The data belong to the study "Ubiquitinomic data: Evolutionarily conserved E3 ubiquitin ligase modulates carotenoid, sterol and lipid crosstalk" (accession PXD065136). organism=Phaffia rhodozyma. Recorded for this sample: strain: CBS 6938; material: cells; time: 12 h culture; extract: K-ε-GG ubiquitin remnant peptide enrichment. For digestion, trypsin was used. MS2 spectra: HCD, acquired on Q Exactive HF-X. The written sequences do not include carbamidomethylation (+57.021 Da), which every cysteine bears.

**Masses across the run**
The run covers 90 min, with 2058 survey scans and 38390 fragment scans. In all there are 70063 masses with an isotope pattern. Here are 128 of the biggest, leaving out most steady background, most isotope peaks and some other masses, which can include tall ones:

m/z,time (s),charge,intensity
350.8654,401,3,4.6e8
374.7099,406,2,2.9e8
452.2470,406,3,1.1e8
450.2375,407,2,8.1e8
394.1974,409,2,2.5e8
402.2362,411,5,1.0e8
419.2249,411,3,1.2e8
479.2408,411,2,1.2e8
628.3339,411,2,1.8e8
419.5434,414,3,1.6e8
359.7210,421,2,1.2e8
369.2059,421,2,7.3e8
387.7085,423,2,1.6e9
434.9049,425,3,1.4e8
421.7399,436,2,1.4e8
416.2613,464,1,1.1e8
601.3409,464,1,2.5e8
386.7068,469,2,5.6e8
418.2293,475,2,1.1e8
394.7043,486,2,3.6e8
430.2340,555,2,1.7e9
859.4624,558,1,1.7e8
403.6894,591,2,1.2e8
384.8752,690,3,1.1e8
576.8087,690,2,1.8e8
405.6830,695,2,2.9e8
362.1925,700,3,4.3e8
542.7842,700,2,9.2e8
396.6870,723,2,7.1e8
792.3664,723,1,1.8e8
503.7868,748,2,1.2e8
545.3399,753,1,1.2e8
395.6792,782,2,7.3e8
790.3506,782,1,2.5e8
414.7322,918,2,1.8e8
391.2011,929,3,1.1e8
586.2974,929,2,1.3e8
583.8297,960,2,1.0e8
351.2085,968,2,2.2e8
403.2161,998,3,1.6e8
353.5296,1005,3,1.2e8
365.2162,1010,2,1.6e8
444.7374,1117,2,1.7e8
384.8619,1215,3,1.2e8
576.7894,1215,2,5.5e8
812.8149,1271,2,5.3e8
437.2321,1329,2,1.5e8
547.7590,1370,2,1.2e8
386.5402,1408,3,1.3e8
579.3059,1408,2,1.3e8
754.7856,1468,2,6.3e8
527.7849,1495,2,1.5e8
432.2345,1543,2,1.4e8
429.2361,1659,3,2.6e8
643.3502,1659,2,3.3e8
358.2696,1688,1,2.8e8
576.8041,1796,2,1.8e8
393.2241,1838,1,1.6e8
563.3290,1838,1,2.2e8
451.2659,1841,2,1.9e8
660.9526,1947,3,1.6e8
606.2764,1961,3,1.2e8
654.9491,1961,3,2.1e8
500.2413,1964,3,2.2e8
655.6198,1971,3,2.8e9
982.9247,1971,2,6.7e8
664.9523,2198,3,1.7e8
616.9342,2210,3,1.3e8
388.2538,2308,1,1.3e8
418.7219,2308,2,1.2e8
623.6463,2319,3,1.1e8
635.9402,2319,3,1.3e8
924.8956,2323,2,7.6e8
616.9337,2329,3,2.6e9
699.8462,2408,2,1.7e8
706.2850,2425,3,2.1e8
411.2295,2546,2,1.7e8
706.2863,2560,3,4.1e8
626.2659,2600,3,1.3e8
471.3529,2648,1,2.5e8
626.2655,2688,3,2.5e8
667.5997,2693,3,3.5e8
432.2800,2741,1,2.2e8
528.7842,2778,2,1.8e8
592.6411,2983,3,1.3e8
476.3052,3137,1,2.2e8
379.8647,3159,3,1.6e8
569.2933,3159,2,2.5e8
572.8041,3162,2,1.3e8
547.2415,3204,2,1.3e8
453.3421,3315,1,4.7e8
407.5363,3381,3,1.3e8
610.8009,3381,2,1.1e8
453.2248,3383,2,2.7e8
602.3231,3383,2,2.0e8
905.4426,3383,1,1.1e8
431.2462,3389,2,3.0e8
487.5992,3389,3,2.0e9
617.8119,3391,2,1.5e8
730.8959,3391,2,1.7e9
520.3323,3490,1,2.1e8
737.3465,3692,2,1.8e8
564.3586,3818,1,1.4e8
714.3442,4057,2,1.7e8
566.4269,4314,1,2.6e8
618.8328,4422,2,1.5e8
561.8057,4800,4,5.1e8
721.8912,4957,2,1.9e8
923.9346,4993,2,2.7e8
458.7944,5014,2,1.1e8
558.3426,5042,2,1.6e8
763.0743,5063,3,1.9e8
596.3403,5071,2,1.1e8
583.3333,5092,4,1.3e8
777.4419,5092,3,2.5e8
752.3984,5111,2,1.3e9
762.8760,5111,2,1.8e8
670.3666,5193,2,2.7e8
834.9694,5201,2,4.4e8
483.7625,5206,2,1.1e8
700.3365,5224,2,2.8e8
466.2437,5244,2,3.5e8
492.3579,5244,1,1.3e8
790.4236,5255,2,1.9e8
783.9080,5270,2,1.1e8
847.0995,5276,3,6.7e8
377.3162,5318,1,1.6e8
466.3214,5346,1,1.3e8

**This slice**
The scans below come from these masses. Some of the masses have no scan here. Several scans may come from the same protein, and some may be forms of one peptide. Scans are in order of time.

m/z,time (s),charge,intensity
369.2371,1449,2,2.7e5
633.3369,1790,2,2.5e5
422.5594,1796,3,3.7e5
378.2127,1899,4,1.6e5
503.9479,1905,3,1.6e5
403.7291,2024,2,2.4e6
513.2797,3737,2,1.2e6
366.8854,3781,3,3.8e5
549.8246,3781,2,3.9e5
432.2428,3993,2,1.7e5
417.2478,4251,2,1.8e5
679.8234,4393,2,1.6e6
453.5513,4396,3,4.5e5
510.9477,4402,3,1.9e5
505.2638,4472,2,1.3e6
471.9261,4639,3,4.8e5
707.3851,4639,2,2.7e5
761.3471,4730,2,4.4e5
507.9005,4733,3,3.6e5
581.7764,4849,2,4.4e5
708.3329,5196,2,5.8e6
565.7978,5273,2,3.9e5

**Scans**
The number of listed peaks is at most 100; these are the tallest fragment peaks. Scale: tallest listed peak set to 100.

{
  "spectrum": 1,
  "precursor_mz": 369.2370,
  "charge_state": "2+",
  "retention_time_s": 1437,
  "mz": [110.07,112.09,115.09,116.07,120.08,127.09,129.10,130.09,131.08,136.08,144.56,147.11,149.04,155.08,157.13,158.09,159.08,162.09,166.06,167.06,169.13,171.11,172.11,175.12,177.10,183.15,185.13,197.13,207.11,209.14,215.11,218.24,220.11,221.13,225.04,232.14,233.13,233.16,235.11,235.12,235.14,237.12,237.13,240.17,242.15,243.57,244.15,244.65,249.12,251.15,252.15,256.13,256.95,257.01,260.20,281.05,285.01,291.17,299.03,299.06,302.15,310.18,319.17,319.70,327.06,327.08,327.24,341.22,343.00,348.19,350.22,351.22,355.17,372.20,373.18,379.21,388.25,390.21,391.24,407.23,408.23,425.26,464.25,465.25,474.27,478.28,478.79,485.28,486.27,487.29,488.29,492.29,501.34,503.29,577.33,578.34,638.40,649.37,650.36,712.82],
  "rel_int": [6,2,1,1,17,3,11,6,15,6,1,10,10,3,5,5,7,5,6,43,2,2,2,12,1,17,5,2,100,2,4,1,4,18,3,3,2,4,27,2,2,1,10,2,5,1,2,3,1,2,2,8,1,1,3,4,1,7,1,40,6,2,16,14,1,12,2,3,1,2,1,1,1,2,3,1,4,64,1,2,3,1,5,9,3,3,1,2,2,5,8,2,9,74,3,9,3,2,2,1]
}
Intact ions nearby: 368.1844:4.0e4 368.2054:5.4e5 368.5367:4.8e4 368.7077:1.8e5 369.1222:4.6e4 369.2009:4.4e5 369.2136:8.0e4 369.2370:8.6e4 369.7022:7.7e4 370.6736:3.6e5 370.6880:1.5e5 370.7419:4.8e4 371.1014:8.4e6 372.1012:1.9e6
Ion assignments:
| m/z | ion |
|---|---|
| 147.11 | y1 +K |
| 260.20 | y2 +L |
| 388.25 | y4 +GA |
| 501.34 | y5 +L |
| 638.40 | y6 +H |
| 319.70 | y6^2+ |
| 237.13 | b2 +VH |
| 350.22 | b3 +L |
| 478.28 | b5 +GA |
| 129.10 | y1-18 |
| 130.09 | y1-17 |
| 209.14 | a2 |
| 110.07 | imm H |
Likeliest peptide: VHLGALK
Assignment confidence: probable, 90%
Probable co-eluting peptide: SFIASGR, 2+, precursor 369.20. Ions: y1 175.12, y2 232.14, b2 235.11, y3 319.17, b3 348.19, y4 390.21, y5 503.29, y6 650.36

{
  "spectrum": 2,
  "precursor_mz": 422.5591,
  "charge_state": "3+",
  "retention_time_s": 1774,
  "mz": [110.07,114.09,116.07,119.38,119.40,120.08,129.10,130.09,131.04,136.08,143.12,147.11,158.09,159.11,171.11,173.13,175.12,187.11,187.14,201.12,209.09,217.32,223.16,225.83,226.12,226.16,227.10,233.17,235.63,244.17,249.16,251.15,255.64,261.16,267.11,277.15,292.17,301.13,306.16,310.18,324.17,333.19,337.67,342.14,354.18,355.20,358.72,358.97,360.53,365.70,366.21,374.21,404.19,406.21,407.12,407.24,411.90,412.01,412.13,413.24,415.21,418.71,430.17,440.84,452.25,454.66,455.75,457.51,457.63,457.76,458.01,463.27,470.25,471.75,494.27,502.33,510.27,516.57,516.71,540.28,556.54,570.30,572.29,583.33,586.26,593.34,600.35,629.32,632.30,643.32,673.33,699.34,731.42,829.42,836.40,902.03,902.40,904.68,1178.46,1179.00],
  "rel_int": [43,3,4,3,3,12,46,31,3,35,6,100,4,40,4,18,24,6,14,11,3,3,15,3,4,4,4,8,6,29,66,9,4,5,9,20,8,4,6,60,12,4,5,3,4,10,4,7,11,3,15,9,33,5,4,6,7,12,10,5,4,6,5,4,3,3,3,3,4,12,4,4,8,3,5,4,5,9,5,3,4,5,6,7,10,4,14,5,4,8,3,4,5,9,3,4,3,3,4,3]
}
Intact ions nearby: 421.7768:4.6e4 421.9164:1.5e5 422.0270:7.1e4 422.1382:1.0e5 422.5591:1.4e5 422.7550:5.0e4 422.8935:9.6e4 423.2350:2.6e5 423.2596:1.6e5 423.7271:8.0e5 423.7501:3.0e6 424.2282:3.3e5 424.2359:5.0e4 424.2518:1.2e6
Ion assignments:
| m/z | ion |
|---|---|
| 147.11 | y1 +K |
| 244.17 | y2 +P |
| 510.27 | y4 +HE |
| 255.64 | y4^2+ |
| 673.33 | y5 +Y |
| 829.42 | y7 +GV |
| 415.21 | y7^2+ |
| 471.75 | y8^2+ +I |
| 540.28 | y9^2+ +H |
| 360.53 | y9^3+ |
| 187.11 | b2 +SV |
| 324.17 | b3 +H |
| 494.27 | b5 +IG |
| 593.34 | b6 +V |
| 129.10 | y1-18 |
| 130.09 | y1-17 |
| 226.16 | y2-18 |
| 355.20 | y3-18 |
| 406.21 | y7-18^2+ |
| 306.16 | b3-18 |
| 159.11 | a2 |
| 407.24 | internal VHIG |
| 430.17 | internal YHE |
| 110.07 | imm H |
| 136.08 | imm Y |
Likeliest peptide: SVHIGVYHEPK
Assignment confidence: secure, 99%

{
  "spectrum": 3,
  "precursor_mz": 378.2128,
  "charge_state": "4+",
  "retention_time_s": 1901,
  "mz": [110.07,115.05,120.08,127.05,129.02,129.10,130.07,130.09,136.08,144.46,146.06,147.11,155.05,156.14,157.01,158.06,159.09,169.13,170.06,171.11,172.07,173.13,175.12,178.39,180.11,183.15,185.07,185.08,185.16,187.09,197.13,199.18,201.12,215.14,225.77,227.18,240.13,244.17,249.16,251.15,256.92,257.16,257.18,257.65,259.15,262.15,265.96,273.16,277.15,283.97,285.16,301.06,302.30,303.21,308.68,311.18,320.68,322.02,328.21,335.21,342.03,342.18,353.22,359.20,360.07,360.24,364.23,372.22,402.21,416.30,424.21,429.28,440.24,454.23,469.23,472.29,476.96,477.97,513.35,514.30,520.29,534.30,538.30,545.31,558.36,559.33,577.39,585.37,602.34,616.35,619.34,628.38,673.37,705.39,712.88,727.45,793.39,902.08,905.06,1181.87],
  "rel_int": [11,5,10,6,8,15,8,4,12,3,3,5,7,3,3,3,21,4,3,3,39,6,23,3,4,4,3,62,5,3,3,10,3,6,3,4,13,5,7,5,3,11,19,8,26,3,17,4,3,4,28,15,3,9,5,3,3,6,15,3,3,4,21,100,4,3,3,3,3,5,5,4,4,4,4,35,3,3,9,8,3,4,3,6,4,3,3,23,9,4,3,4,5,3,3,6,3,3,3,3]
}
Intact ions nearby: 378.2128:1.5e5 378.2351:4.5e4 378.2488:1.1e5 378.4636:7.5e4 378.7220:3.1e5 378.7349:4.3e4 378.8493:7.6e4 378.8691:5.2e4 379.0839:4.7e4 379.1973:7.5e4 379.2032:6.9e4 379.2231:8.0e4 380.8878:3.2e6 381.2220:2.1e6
Ion assignments:
| m/z | ion |
|---|---|
| 175.12 | y1 +R |
| 545.31 | y3 +QK[GG] |
| 273.16 | y3^2+ |
| 602.34 | y4 +G |
| 673.37 | y5 +A |
| 227.18 | b2 +II |
| 364.23 | b3 +H |
| 534.30 | b5-18 |
| 199.18 | a2 |
| 110.07 | imm H |
| 159.09 | imm W |
Likeliest peptide: IIHTSVWAGQK[GG]R
Assignment confidence: probable, 90%

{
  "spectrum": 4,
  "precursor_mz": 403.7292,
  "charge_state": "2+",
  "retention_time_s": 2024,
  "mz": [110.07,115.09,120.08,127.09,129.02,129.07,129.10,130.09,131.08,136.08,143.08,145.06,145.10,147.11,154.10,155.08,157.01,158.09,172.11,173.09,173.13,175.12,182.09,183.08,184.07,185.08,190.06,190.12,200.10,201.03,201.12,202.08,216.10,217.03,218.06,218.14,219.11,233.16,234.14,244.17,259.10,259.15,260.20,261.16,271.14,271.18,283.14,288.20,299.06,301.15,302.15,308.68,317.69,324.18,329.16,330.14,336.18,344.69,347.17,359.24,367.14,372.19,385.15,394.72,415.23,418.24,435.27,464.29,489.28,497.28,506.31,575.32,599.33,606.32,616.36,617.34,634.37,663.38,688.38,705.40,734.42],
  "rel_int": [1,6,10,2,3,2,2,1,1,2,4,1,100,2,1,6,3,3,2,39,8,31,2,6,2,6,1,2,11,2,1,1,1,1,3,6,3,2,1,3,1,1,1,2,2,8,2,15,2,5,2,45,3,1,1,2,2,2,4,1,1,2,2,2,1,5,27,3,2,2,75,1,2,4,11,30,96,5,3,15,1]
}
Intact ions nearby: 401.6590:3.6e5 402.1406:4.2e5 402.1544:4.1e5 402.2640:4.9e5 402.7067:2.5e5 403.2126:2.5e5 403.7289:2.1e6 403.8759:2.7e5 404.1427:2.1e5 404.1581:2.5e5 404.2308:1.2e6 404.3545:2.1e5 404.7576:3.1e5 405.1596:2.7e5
Ion assignments:
| m/z | ion |
|---|---|
| 175.12 | y1 +R |
| 288.20 | y2 +L |
| 435.27 | y3 +F |
| 506.31 | y4 +A |
| 634.37 | y5 +Q |
| 317.69 | y5^2+ |
| 705.40 | y6 +A |
| 173.09 | b2 +TA |
| 301.15 | b3 +Q |
| 372.19 | b4 +A |
| 158.09 | y1-17 |
| 271.18 | y2-17 |
| 418.24 | y3-17 |
| 489.28 | y4-17 |
| 617.34 | y5-17 |
| 688.38 | y6-17 |
| 344.69 | y6-17^2+ |
| 155.08 | b2-18 |
| 283.14 | b3-18 |
| 145.10 | a2 |
| 394.72 | p-18^2+ |
| 172.11 | internal AQ-28 |
| 200.10 | internal AQ |
| 219.11 | internal AF |
| 233.16 | internal FL-28 |
| 261.16 | internal FL |
| 271.14 | internal AQA |
| 347.17 | internal QAF |
| 120.08 | imm F |
Likeliest peptide: TAQAFLR
Assignment confidence: secure, 99%

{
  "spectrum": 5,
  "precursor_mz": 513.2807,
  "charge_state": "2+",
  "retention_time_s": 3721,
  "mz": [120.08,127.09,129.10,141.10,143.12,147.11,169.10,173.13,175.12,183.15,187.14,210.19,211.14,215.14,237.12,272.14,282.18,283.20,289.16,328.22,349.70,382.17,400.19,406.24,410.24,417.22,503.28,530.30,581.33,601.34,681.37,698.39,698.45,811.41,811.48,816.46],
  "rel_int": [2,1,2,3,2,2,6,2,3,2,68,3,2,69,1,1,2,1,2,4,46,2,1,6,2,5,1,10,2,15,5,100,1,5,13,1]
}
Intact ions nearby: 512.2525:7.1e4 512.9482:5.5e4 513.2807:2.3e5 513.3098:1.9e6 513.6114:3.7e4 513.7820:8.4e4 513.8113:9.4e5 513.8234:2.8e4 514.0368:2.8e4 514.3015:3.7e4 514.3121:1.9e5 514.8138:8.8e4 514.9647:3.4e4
Ion assignments:
| m/z | ion |
|---|---|
| 147.11 | y1 +K |
| 581.33 | y5 |
| 811.41 | y7 +TE |
| 215.14 | b2 +TL |
| 129.10 | y1-18 |
| 187.14 | a2 |
| 120.08 | imm F |
Likeliest peptide: TLTESFSLK
Assignment confidence: probable, 90%
Probable co-eluting peptide: TLLPALQNR, 2+, precursor 513.31. Ions: y1 175.12, y2 289.16, b3 328.22, y3 417.22, y4 530.30, y5 601.34, y6 698.39, y7 811.48

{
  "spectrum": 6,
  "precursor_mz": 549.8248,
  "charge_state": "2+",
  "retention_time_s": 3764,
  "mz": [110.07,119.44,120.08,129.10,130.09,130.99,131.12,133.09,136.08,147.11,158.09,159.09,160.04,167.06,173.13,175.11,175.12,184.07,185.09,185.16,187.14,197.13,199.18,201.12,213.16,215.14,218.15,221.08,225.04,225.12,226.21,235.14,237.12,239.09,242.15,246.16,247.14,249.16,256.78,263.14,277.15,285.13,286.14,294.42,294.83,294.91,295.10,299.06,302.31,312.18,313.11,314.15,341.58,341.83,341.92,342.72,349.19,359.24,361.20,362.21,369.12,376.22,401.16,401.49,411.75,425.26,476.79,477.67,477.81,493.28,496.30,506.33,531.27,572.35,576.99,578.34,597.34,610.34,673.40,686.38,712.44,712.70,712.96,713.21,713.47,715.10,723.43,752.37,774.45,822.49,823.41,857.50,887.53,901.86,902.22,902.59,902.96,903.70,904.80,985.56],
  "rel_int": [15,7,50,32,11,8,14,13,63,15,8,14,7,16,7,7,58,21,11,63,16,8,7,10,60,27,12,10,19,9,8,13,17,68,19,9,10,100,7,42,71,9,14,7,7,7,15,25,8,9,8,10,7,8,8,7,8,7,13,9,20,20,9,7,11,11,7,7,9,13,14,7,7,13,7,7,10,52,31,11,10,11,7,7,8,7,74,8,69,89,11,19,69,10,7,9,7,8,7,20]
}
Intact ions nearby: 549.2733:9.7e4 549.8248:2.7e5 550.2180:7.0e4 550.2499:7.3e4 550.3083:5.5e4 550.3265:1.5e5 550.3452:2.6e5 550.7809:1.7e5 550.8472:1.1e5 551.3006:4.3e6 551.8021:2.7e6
Ion assignments:
| m/z | ion |
|---|---|
| 175.12 | y1 +R |
| 312.18 | y2 +H |
| 425.26 | y3 +L |
| 496.30 | y4 +A |
| 610.34 | y5 +N |
| 723.43 | y6 +L |
| 822.49 | y7 +V |
| 411.75 | y7^2+ |
| 985.56 | y8 +Y |
| 493.28 | y8^2+ |
| 277.15 | b2 +IY |
| 376.22 | b3 +V |
| 158.09 | y1-17 |
| 249.16 | a2 |
| 110.07 | imm H |
| 136.08 | imm Y |
Likeliest peptide: IYVLNALHR
Assignment confidence: secure, 99%

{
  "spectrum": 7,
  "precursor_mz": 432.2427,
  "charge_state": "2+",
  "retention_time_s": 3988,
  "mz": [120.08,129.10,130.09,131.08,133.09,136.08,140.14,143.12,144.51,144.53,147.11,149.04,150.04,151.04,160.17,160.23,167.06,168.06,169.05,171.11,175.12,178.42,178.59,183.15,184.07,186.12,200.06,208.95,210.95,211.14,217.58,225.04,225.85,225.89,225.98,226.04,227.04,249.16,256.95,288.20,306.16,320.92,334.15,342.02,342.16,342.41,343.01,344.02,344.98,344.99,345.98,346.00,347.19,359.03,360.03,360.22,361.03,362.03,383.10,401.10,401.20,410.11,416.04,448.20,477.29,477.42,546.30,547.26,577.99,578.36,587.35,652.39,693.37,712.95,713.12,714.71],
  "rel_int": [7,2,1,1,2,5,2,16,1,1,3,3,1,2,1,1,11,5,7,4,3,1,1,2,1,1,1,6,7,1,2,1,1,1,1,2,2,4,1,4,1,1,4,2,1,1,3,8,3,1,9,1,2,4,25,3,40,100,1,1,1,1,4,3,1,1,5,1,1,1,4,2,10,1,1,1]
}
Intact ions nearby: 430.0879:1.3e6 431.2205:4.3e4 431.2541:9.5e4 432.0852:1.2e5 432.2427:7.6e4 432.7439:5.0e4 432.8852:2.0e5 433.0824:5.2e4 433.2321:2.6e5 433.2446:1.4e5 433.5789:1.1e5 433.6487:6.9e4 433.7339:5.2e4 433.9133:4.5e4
Ion assignments:
| m/z | ion |
|---|---|
| 147.11 | y1 +K |
| 360.22 | y3 +NV |
| 546.30 | y4 +W |
| 693.37 | y5 +F |
| 347.19 | y5^2+ |
| 171.11 | b2 +AV |
| 129.10 | y1-18 |
| 130.09 | y1-17 |
| 143.12 | a2 |
| 120.08 | imm F |
Likeliest peptide: AVFWNVK
Assignment confidence: probable, 90%

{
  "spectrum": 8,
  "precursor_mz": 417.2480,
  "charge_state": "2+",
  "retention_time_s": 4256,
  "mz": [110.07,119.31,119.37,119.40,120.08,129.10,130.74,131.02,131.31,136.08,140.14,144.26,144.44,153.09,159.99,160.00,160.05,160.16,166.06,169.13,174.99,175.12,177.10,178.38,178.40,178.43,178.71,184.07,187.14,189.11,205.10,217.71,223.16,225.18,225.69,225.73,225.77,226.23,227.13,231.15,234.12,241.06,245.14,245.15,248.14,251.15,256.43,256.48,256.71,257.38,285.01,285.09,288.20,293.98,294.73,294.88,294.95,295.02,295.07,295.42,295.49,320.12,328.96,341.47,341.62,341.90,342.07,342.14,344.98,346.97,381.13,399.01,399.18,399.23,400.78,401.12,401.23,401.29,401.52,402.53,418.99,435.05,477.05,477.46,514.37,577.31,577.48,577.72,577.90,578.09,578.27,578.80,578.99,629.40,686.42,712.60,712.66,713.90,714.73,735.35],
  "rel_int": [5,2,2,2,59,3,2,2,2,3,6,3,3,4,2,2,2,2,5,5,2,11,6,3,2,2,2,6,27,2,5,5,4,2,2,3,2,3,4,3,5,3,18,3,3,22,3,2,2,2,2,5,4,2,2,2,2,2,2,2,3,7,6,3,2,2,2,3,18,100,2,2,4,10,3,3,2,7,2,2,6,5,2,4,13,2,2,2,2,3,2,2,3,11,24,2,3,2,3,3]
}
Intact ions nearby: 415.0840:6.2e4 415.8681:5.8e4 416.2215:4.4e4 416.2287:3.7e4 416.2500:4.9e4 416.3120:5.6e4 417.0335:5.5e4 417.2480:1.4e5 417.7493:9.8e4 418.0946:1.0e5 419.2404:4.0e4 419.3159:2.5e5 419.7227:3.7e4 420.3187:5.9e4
Ion assignments:
| m/z | ion |
|---|---|
| 175.12 | y1 +R |
| 288.20 | y2 +L |
| 401.29 | y3 +I |
| 514.37 | y4 +L |
| 629.40 | y5 +D |
| 686.42 | y6 +G |
| 205.10 | b2 +FG |
| 320.12 | b3 +D |
| 177.10 | a2 |
| 120.08 | imm F |
Likeliest peptide: FGDLILR
Assignment confidence: secure, 99%

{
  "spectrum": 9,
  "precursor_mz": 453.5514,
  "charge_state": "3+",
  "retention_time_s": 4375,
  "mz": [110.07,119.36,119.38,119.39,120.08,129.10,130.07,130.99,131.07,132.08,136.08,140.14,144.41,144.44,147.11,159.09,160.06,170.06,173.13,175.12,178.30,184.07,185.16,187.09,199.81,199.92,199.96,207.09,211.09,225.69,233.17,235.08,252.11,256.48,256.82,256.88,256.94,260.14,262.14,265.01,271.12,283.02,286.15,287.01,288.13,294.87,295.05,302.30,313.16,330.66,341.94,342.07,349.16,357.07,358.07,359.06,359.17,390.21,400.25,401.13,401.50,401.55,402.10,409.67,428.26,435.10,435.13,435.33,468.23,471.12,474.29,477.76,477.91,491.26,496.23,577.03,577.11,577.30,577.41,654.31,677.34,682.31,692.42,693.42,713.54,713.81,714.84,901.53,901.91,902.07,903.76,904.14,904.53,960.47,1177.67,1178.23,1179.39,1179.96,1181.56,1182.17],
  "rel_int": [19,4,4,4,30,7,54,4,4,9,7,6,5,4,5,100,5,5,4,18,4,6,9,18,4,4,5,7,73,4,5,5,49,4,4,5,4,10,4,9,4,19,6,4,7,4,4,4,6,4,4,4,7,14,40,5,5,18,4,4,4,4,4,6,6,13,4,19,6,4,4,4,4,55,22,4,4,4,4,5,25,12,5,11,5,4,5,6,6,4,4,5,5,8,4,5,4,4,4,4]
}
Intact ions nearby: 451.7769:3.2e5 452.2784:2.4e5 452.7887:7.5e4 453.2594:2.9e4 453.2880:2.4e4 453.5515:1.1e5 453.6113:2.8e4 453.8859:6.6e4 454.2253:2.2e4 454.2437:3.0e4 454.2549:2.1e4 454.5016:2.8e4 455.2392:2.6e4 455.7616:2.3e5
Ion assignments:
| m/z | ion |
|---|---|
| 175.12 | y1 +R |
| 390.21 | y3 +SQ |
| 491.26 | y4 +T |
| 677.34 | y5 +W |
| 252.11 | b2 +HN |
| 349.16 | b3 +P |
| 496.23 | b4 +F |
| 682.31 | b5 +W |
| 286.15 | y2-17 |
| 330.66 | y5-17^2+ |
| 235.08 | b2-17 |
| 468.23 | a4 |
| 654.31 | a5 |
| 359.17 | internal NPF |
| 110.07 | imm H |
| 120.08 | imm F |
| 159.09 | imm W |
Likeliest peptide: HNPFWWTSQR
Assignment confidence: secure, 99%

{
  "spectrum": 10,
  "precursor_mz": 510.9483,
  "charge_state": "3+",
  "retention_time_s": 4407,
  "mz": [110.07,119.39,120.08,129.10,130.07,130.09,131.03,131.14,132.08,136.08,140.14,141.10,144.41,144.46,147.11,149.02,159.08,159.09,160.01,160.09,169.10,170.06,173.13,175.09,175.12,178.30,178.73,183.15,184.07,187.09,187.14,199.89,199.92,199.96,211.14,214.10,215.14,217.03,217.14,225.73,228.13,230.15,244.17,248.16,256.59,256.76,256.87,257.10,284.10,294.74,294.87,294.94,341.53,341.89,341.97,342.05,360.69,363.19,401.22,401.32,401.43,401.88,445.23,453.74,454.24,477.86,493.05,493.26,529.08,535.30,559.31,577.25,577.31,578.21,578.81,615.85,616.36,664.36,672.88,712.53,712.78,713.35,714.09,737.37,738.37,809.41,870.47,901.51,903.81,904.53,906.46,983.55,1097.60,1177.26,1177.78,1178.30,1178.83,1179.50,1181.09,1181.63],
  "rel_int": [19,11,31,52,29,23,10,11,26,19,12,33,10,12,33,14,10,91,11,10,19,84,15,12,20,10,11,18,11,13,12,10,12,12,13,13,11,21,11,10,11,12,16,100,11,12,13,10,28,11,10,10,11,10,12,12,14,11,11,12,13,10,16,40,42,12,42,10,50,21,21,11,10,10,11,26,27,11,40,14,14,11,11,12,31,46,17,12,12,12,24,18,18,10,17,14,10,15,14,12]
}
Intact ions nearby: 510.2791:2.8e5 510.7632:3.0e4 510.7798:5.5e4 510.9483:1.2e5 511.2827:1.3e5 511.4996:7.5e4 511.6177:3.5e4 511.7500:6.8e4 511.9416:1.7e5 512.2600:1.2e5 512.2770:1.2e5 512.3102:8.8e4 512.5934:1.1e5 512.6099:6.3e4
Ion assignments:
| m/z | ion |
|---|---|
| 147.11 | y1 +K |
| 248.16 | y2 +T |
| 363.19 | y3 +D |
| 577.31 | y5 +LT |
| 559.31 | y10^2+ |
| 615.85 | y11^2+ +I |
| 672.88 | y12^2+ +N |
| 129.10 | y1-18 |
| 130.09 | y1-17 |
| 230.15 | y2-18 |
| 664.36 | y12-17^2+ |
| 284.10 | b2-17 |
| 737.37 | b6-17 |
| 159.09 | imm W |
| 616.36 | y11^2+ M+1 |
Likeliest peptide: WNISRPSLLTDTK
Assignment confidence: secure, 99%

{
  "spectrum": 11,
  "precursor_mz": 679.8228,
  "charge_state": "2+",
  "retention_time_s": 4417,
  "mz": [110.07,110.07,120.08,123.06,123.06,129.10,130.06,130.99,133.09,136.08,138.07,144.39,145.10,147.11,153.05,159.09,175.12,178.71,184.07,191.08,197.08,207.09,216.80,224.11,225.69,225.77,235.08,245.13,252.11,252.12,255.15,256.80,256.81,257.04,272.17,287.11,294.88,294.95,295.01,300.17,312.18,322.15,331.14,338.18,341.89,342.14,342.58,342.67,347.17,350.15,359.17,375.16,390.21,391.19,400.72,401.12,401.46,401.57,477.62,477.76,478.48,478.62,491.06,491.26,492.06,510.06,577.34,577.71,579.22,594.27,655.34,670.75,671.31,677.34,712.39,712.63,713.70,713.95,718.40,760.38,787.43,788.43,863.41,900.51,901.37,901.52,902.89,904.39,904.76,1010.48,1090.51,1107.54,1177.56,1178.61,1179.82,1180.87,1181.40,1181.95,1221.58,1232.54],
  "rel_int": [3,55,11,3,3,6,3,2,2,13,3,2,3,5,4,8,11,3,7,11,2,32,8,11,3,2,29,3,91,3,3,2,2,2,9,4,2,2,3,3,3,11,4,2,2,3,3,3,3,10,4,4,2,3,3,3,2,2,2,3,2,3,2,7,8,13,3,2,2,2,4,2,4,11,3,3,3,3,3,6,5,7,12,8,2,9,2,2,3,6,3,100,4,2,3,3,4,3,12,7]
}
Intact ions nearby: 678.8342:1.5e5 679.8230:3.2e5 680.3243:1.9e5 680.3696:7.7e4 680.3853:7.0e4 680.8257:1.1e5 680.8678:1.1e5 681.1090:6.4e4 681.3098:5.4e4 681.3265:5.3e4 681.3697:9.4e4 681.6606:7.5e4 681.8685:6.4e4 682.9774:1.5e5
Same neutral mass as scan 9, at another charge. The peaks in common include scan 9's b2, y1, y3, y4 and y5.
Ion assignments:
| m/z | ion |
|---|---|
| 175.12 | y1 +R |
| 390.21 | y3 +SQ |
| 491.26 | y4 +T |
| 677.34 | y5 +W |
| 863.41 | y6 +W |
| 1010.48 | y7 +F |
| 1107.54 | y8 +P |
| 1221.58 | y9 +N |
| 252.11 | b2 +HN |
| 1090.51 | y8-17 |
| 235.08 | b2-17 |
| 224.11 | a2 |
| 671.31 | p-17^2+ |
| 245.13 | internal PF |
| 359.17 | internal NPF |
| 375.16 | internal WTS |
| 110.07 | imm H |
| 120.08 | imm F |
| 159.09 | imm W |
Likeliest peptide: HNPFWWTSQR
Assignment confidence: secure, 99%

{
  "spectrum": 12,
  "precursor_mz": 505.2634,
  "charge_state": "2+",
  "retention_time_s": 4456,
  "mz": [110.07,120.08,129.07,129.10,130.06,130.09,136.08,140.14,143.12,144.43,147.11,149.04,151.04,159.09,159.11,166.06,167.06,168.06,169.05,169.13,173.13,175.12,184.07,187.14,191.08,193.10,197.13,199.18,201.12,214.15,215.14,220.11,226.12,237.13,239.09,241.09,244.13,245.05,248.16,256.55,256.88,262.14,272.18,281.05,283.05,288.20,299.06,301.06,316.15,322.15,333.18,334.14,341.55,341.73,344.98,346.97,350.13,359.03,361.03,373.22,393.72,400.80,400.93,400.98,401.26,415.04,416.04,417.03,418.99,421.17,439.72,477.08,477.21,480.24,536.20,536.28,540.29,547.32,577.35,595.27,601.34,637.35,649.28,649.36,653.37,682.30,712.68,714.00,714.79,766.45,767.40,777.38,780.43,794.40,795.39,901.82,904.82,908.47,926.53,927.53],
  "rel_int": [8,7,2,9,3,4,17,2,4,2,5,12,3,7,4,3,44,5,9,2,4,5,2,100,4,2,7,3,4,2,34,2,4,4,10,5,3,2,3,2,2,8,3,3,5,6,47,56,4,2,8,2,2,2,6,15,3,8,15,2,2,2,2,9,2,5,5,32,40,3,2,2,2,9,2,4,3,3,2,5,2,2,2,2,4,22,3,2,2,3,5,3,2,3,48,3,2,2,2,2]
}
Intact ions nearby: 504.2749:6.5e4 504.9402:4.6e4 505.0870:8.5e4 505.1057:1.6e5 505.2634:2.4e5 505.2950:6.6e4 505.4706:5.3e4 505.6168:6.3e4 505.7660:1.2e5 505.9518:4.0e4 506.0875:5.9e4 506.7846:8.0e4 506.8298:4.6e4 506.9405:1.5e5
Ion assignments:
| m/z | ion |
|---|---|
| 147.11 | y1 +K |
| 262.14 | y2 +D |
| 333.18 | y3 +A |
| 480.24 | y4 +F |
| 595.27 | y5 +D |
| 682.30 | y6 +S |
| 795.39 | y7 +L |
| 908.47 | y8 +L |
| 215.14 | b2 +TL |
| 129.10 | y1-18 |
| 130.09 | y1-17 |
| 244.13 | y2-18 |
| 316.15 | y3-17 |
| 777.38 | y7-18 |
| 197.13 | b2-18 |
| 187.14 | a2 |
| 334.14 | internal DFA |
| 350.13 | internal SDF |
| 421.17 | internal SDFA |
| 120.08 | imm F |
Likeliest peptide: TLLSDFADK
Assignment confidence: secure, 99%

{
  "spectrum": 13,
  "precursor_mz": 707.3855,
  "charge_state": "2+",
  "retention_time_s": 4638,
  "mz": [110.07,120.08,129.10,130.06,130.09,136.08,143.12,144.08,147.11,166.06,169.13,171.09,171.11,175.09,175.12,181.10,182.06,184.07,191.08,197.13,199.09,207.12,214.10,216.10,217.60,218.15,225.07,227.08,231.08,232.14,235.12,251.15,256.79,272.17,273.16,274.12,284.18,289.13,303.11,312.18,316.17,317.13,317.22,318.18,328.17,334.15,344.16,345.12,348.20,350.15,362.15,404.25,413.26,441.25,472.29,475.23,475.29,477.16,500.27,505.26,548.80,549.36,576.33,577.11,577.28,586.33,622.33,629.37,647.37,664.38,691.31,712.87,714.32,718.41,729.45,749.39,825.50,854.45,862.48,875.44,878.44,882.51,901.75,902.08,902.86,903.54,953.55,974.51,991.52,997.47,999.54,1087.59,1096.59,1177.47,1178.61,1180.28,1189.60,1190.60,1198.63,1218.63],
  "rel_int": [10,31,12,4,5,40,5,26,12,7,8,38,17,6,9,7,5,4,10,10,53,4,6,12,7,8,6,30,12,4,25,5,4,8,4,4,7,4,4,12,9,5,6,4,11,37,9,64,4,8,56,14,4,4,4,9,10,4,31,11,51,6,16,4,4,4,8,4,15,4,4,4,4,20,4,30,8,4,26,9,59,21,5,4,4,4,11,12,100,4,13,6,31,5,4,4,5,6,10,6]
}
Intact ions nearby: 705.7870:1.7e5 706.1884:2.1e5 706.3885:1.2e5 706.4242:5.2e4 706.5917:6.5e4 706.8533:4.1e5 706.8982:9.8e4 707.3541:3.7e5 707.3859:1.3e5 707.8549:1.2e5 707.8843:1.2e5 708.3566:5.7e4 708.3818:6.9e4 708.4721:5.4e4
Ion assignments:
| m/z | ion |
|---|---|
| 175.12 | y1 +R |
| 272.17 | y2 +P |
| 472.29 | y4 +SL |
| 586.33 | y5 +N |
| 749.39 | y6 +Y |
| 862.48 | y7 +L |
| 999.54 | y8 +H |
| 500.27 | y8^2+ |
| 1096.59 | y9 +P |
| 548.80 | y9^2+ |
| 622.33 | y10^2+ +F |
| 171.11 | b2 +VA |
| 318.18 | b3 +F |
| 647.37 | b6-18 |
| 143.12 | a2 |
| 316.17 | internal AFP |
| 348.20 | internal PHL |
| 110.07 | imm H |
| 120.08 | imm F |
| 136.08 | imm Y |
Likeliest peptide: VAFPHLYNSLPR
Assignment confidence: secure, 99%

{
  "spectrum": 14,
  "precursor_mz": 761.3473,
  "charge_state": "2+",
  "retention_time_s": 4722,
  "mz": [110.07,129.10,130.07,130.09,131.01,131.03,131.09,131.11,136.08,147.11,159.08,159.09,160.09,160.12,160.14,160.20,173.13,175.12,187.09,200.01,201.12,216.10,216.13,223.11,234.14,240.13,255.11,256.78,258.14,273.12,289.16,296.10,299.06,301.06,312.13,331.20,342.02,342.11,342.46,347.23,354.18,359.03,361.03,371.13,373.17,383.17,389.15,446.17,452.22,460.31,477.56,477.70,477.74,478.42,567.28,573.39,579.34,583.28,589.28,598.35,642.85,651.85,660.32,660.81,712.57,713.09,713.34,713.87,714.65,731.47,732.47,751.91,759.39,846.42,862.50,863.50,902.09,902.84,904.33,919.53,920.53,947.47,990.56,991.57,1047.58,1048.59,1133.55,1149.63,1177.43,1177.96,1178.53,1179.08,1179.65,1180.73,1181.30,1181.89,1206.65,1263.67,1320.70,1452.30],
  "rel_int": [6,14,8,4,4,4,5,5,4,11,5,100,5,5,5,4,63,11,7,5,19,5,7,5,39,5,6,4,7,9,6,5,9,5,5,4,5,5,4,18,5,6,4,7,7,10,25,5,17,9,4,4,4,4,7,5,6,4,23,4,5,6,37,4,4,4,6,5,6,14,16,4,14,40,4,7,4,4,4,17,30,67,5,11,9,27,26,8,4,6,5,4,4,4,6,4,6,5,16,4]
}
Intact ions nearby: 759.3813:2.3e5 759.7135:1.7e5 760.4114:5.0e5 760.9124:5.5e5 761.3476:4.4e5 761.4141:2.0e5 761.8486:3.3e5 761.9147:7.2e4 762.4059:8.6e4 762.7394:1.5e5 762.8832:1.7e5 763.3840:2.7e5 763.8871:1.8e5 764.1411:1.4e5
Ion assignments:
| m/z | ion |
|---|---|
| 175.12 | y1 +R |
| 289.16 | y2 +N |
| 452.22 | y3 +Y |
| 589.28 | y4 +H |
| 660.32 | y5 +A |
| 759.39 | y6 +V |
| 846.42 | y7 +S |
| 947.47 | y8 +T |
| 1133.55 | y9 +W |
| 567.28 | y9^2+ |
| 389.15 | b3 +SDW |
| 371.13 | b3-18 |
| 240.13 | internal SVA-18 |
| 258.14 | internal SVA |
| 110.07 | imm H |
| 136.08 | imm Y |
| 159.09 | imm W |
Likeliest peptide: SDWWTSVAHYNR
Assignment confidence: secure, 99%

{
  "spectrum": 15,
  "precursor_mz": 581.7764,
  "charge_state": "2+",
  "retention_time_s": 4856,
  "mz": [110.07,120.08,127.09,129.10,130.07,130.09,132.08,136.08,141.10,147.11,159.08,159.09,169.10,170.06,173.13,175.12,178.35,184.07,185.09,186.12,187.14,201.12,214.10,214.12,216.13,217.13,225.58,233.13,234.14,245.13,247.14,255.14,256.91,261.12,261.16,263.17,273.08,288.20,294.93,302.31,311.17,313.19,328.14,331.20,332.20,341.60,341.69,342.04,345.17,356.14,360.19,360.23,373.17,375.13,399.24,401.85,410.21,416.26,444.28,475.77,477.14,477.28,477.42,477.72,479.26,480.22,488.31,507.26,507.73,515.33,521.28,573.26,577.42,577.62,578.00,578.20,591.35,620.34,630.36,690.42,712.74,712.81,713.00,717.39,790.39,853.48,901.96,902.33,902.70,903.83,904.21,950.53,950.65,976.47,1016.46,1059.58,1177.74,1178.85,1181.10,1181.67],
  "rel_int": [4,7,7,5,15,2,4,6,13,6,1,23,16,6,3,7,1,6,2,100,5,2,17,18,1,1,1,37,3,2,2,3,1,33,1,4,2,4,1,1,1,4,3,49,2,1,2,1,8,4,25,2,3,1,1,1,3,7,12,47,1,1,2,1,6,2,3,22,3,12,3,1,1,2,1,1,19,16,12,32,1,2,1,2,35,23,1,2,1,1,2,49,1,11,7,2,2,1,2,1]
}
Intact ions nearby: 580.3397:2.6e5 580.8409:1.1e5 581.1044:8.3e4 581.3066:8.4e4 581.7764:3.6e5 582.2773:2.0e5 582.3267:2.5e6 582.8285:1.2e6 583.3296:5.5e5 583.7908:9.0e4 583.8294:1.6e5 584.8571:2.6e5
Ion assignments:
| m/z | ion |
|---|---|
| 175.12 | y1 +R |
| 288.20 | y2 +L |
| 416.26 | y3 +Q |
| 515.33 | y4 +V |
| 630.36 | y5 +D |
| 790.39 | y6 +C |
| 976.47 | y7 +W |
| 373.17 | b2 +WW |
| 399.24 | y3-17 |
| 480.22 | y7-17^2+ |
| 345.17 | a2 |
| 573.26 | p-17^2+ |
| 159.09 | imm W |
Likeliest peptide: WWCDVQLR
Assignment confidence: probable, 90%
Probable co-eluting peptide: NVPYVFLPSK, 2+, precursor 582.33. Ions: y1 147.11, b2 214.12, y2 234.14, b3 311.17, y3 331.20, y4 444.28, y5 591.35, y6 690.42, y7 853.48, y8 950.53

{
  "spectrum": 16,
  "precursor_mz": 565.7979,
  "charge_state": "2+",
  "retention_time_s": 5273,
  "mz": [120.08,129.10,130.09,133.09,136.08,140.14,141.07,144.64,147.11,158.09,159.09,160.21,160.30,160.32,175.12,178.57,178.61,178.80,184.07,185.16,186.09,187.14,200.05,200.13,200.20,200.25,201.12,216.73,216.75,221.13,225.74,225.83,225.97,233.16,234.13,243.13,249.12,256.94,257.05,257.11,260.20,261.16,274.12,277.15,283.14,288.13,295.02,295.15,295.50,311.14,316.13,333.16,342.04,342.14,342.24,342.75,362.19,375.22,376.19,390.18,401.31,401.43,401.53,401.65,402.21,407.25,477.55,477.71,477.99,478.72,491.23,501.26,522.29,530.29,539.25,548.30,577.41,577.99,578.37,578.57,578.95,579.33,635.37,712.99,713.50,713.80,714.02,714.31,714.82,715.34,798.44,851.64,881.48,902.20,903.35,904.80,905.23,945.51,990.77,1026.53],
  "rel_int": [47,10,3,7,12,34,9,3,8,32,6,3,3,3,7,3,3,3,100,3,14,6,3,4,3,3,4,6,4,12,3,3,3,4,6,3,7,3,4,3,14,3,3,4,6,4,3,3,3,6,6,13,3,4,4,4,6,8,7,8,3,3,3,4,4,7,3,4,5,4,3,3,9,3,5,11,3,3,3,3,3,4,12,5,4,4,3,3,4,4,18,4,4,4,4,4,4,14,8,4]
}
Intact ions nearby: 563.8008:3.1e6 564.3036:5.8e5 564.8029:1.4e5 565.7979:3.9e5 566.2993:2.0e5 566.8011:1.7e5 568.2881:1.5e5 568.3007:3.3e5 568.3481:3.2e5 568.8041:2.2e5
Ion assignments:
| m/z | ion |
|---|---|
| 147.11 | y1 +K |
| 260.20 | y2 +L |
| 375.22 | y3 +D |
| 522.29 | y4 +F |
| 635.37 | y5 +L |
| 798.44 | y6 +Y |
| 945.51 | y7 +F |
| 186.09 | b2 +NA |
| 333.16 | b3 +F |
| 129.10 | y1-18 |
| 130.09 | y1-17 |
| 316.13 | b3-17 |
| 158.09 | a2 |
| 376.19 | internal LFD |
| 539.25 | internal YLFD |
| 120.08 | imm F |
| 136.08 | imm Y |
Likeliest peptide: NAFYLFDLK
Assignment confidence: secure, 99%

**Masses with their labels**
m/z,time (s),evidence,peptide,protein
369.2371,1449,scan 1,VHLGALK,Pre-mrna-processing-splicing factor (A0A0F7STH4)
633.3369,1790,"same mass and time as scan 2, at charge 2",SVHIGVYHEPK,Pre-mrna-processing-splicing factor (A0A0F7STH4)
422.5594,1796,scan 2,SVHIGVYHEPK,Pre-mrna-processing-splicing factor (A0A0F7STH4)
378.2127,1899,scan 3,IIHTSVWAGQK[GG]R,Pre-mrna-processing-splicing factor (A0A0F7STH4)
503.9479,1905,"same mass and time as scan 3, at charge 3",IIHTSVWAGQK[GG]R,Pre-mrna-processing-splicing factor (A0A0F7STH4)
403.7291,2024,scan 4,TAQAFLR,Pre-mrna-processing-splicing factor (A0A0F7STH4)
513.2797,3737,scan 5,TLTESFSLK,Pre-mrna-processing-splicing factor (A0A0F7STH4)
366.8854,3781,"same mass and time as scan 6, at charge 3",IYVLNALHR,Pre-mrna-processing-splicing factor (A0A0F7STH4)
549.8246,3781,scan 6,IYVLNALHR,Pre-mrna-processing-splicing factor (A0A0F7STH4)
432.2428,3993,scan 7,AVFWNVK,Pre-mrna-processing-splicing factor (A0A0F7STH4)
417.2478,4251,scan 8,FGDLILR,Pre-mrna-processing-splicing factor (A0A0F7STH4)
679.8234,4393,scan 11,HNPFWWTSQR,Pre-mrna-processing-splicing factor (A0A0F7STH4)
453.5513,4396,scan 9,HNPFWWTSQR,Pre-mrna-processing-splicing factor (A0A0F7STH4)
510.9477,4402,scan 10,WNISRPSLLTDTK,Pre-mrna-processing-splicing factor (A0A0F7STH4)
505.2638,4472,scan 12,TLLSDFADK,Pre-mrna-processing-splicing factor (A0A0F7STH4)
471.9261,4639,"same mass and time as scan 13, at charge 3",VAFPHLYNSLPR,Pre-mrna-processing-splicing factor (A0A0F7STH4)
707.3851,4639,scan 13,VAFPHLYNSLPR,Pre-mrna-processing-splicing factor (A0A0F7STH4)
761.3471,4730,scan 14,SDWWTSVAHYNR,Pre-mrna-processing-splicing factor (A0A0F7STH4)
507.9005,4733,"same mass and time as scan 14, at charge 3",SDWWTSVAHYNR,Pre-mrna-processing-splicing factor (A0A0F7STH4)
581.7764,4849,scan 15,WWCDVQLR,Pre-mrna-processing-splicing factor (A0A0F7STH4)
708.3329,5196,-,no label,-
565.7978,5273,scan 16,NAFYLFDLK,Pre-mrna-processing-splicing factor (A0A0F7STH4)

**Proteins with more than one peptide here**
- Scans 1, 2, 3, 4, 5, 6, 7, 8, 9, 10, 11, 12, 13, 14, 15 and 16: 15 peptides of Pre-mrna-processing-splicing factor (A0A0F7STH4, Phaffia rhodozyma). These scans cover residues 108-114, 264-281, 334-356, 483-491, 777-788, 1182-1188, 1232-1240, 1255-1261, 1481-1490, 1668-1680, 1691-1698, 1852-1863 and 1933-1939 of its 2367 residues.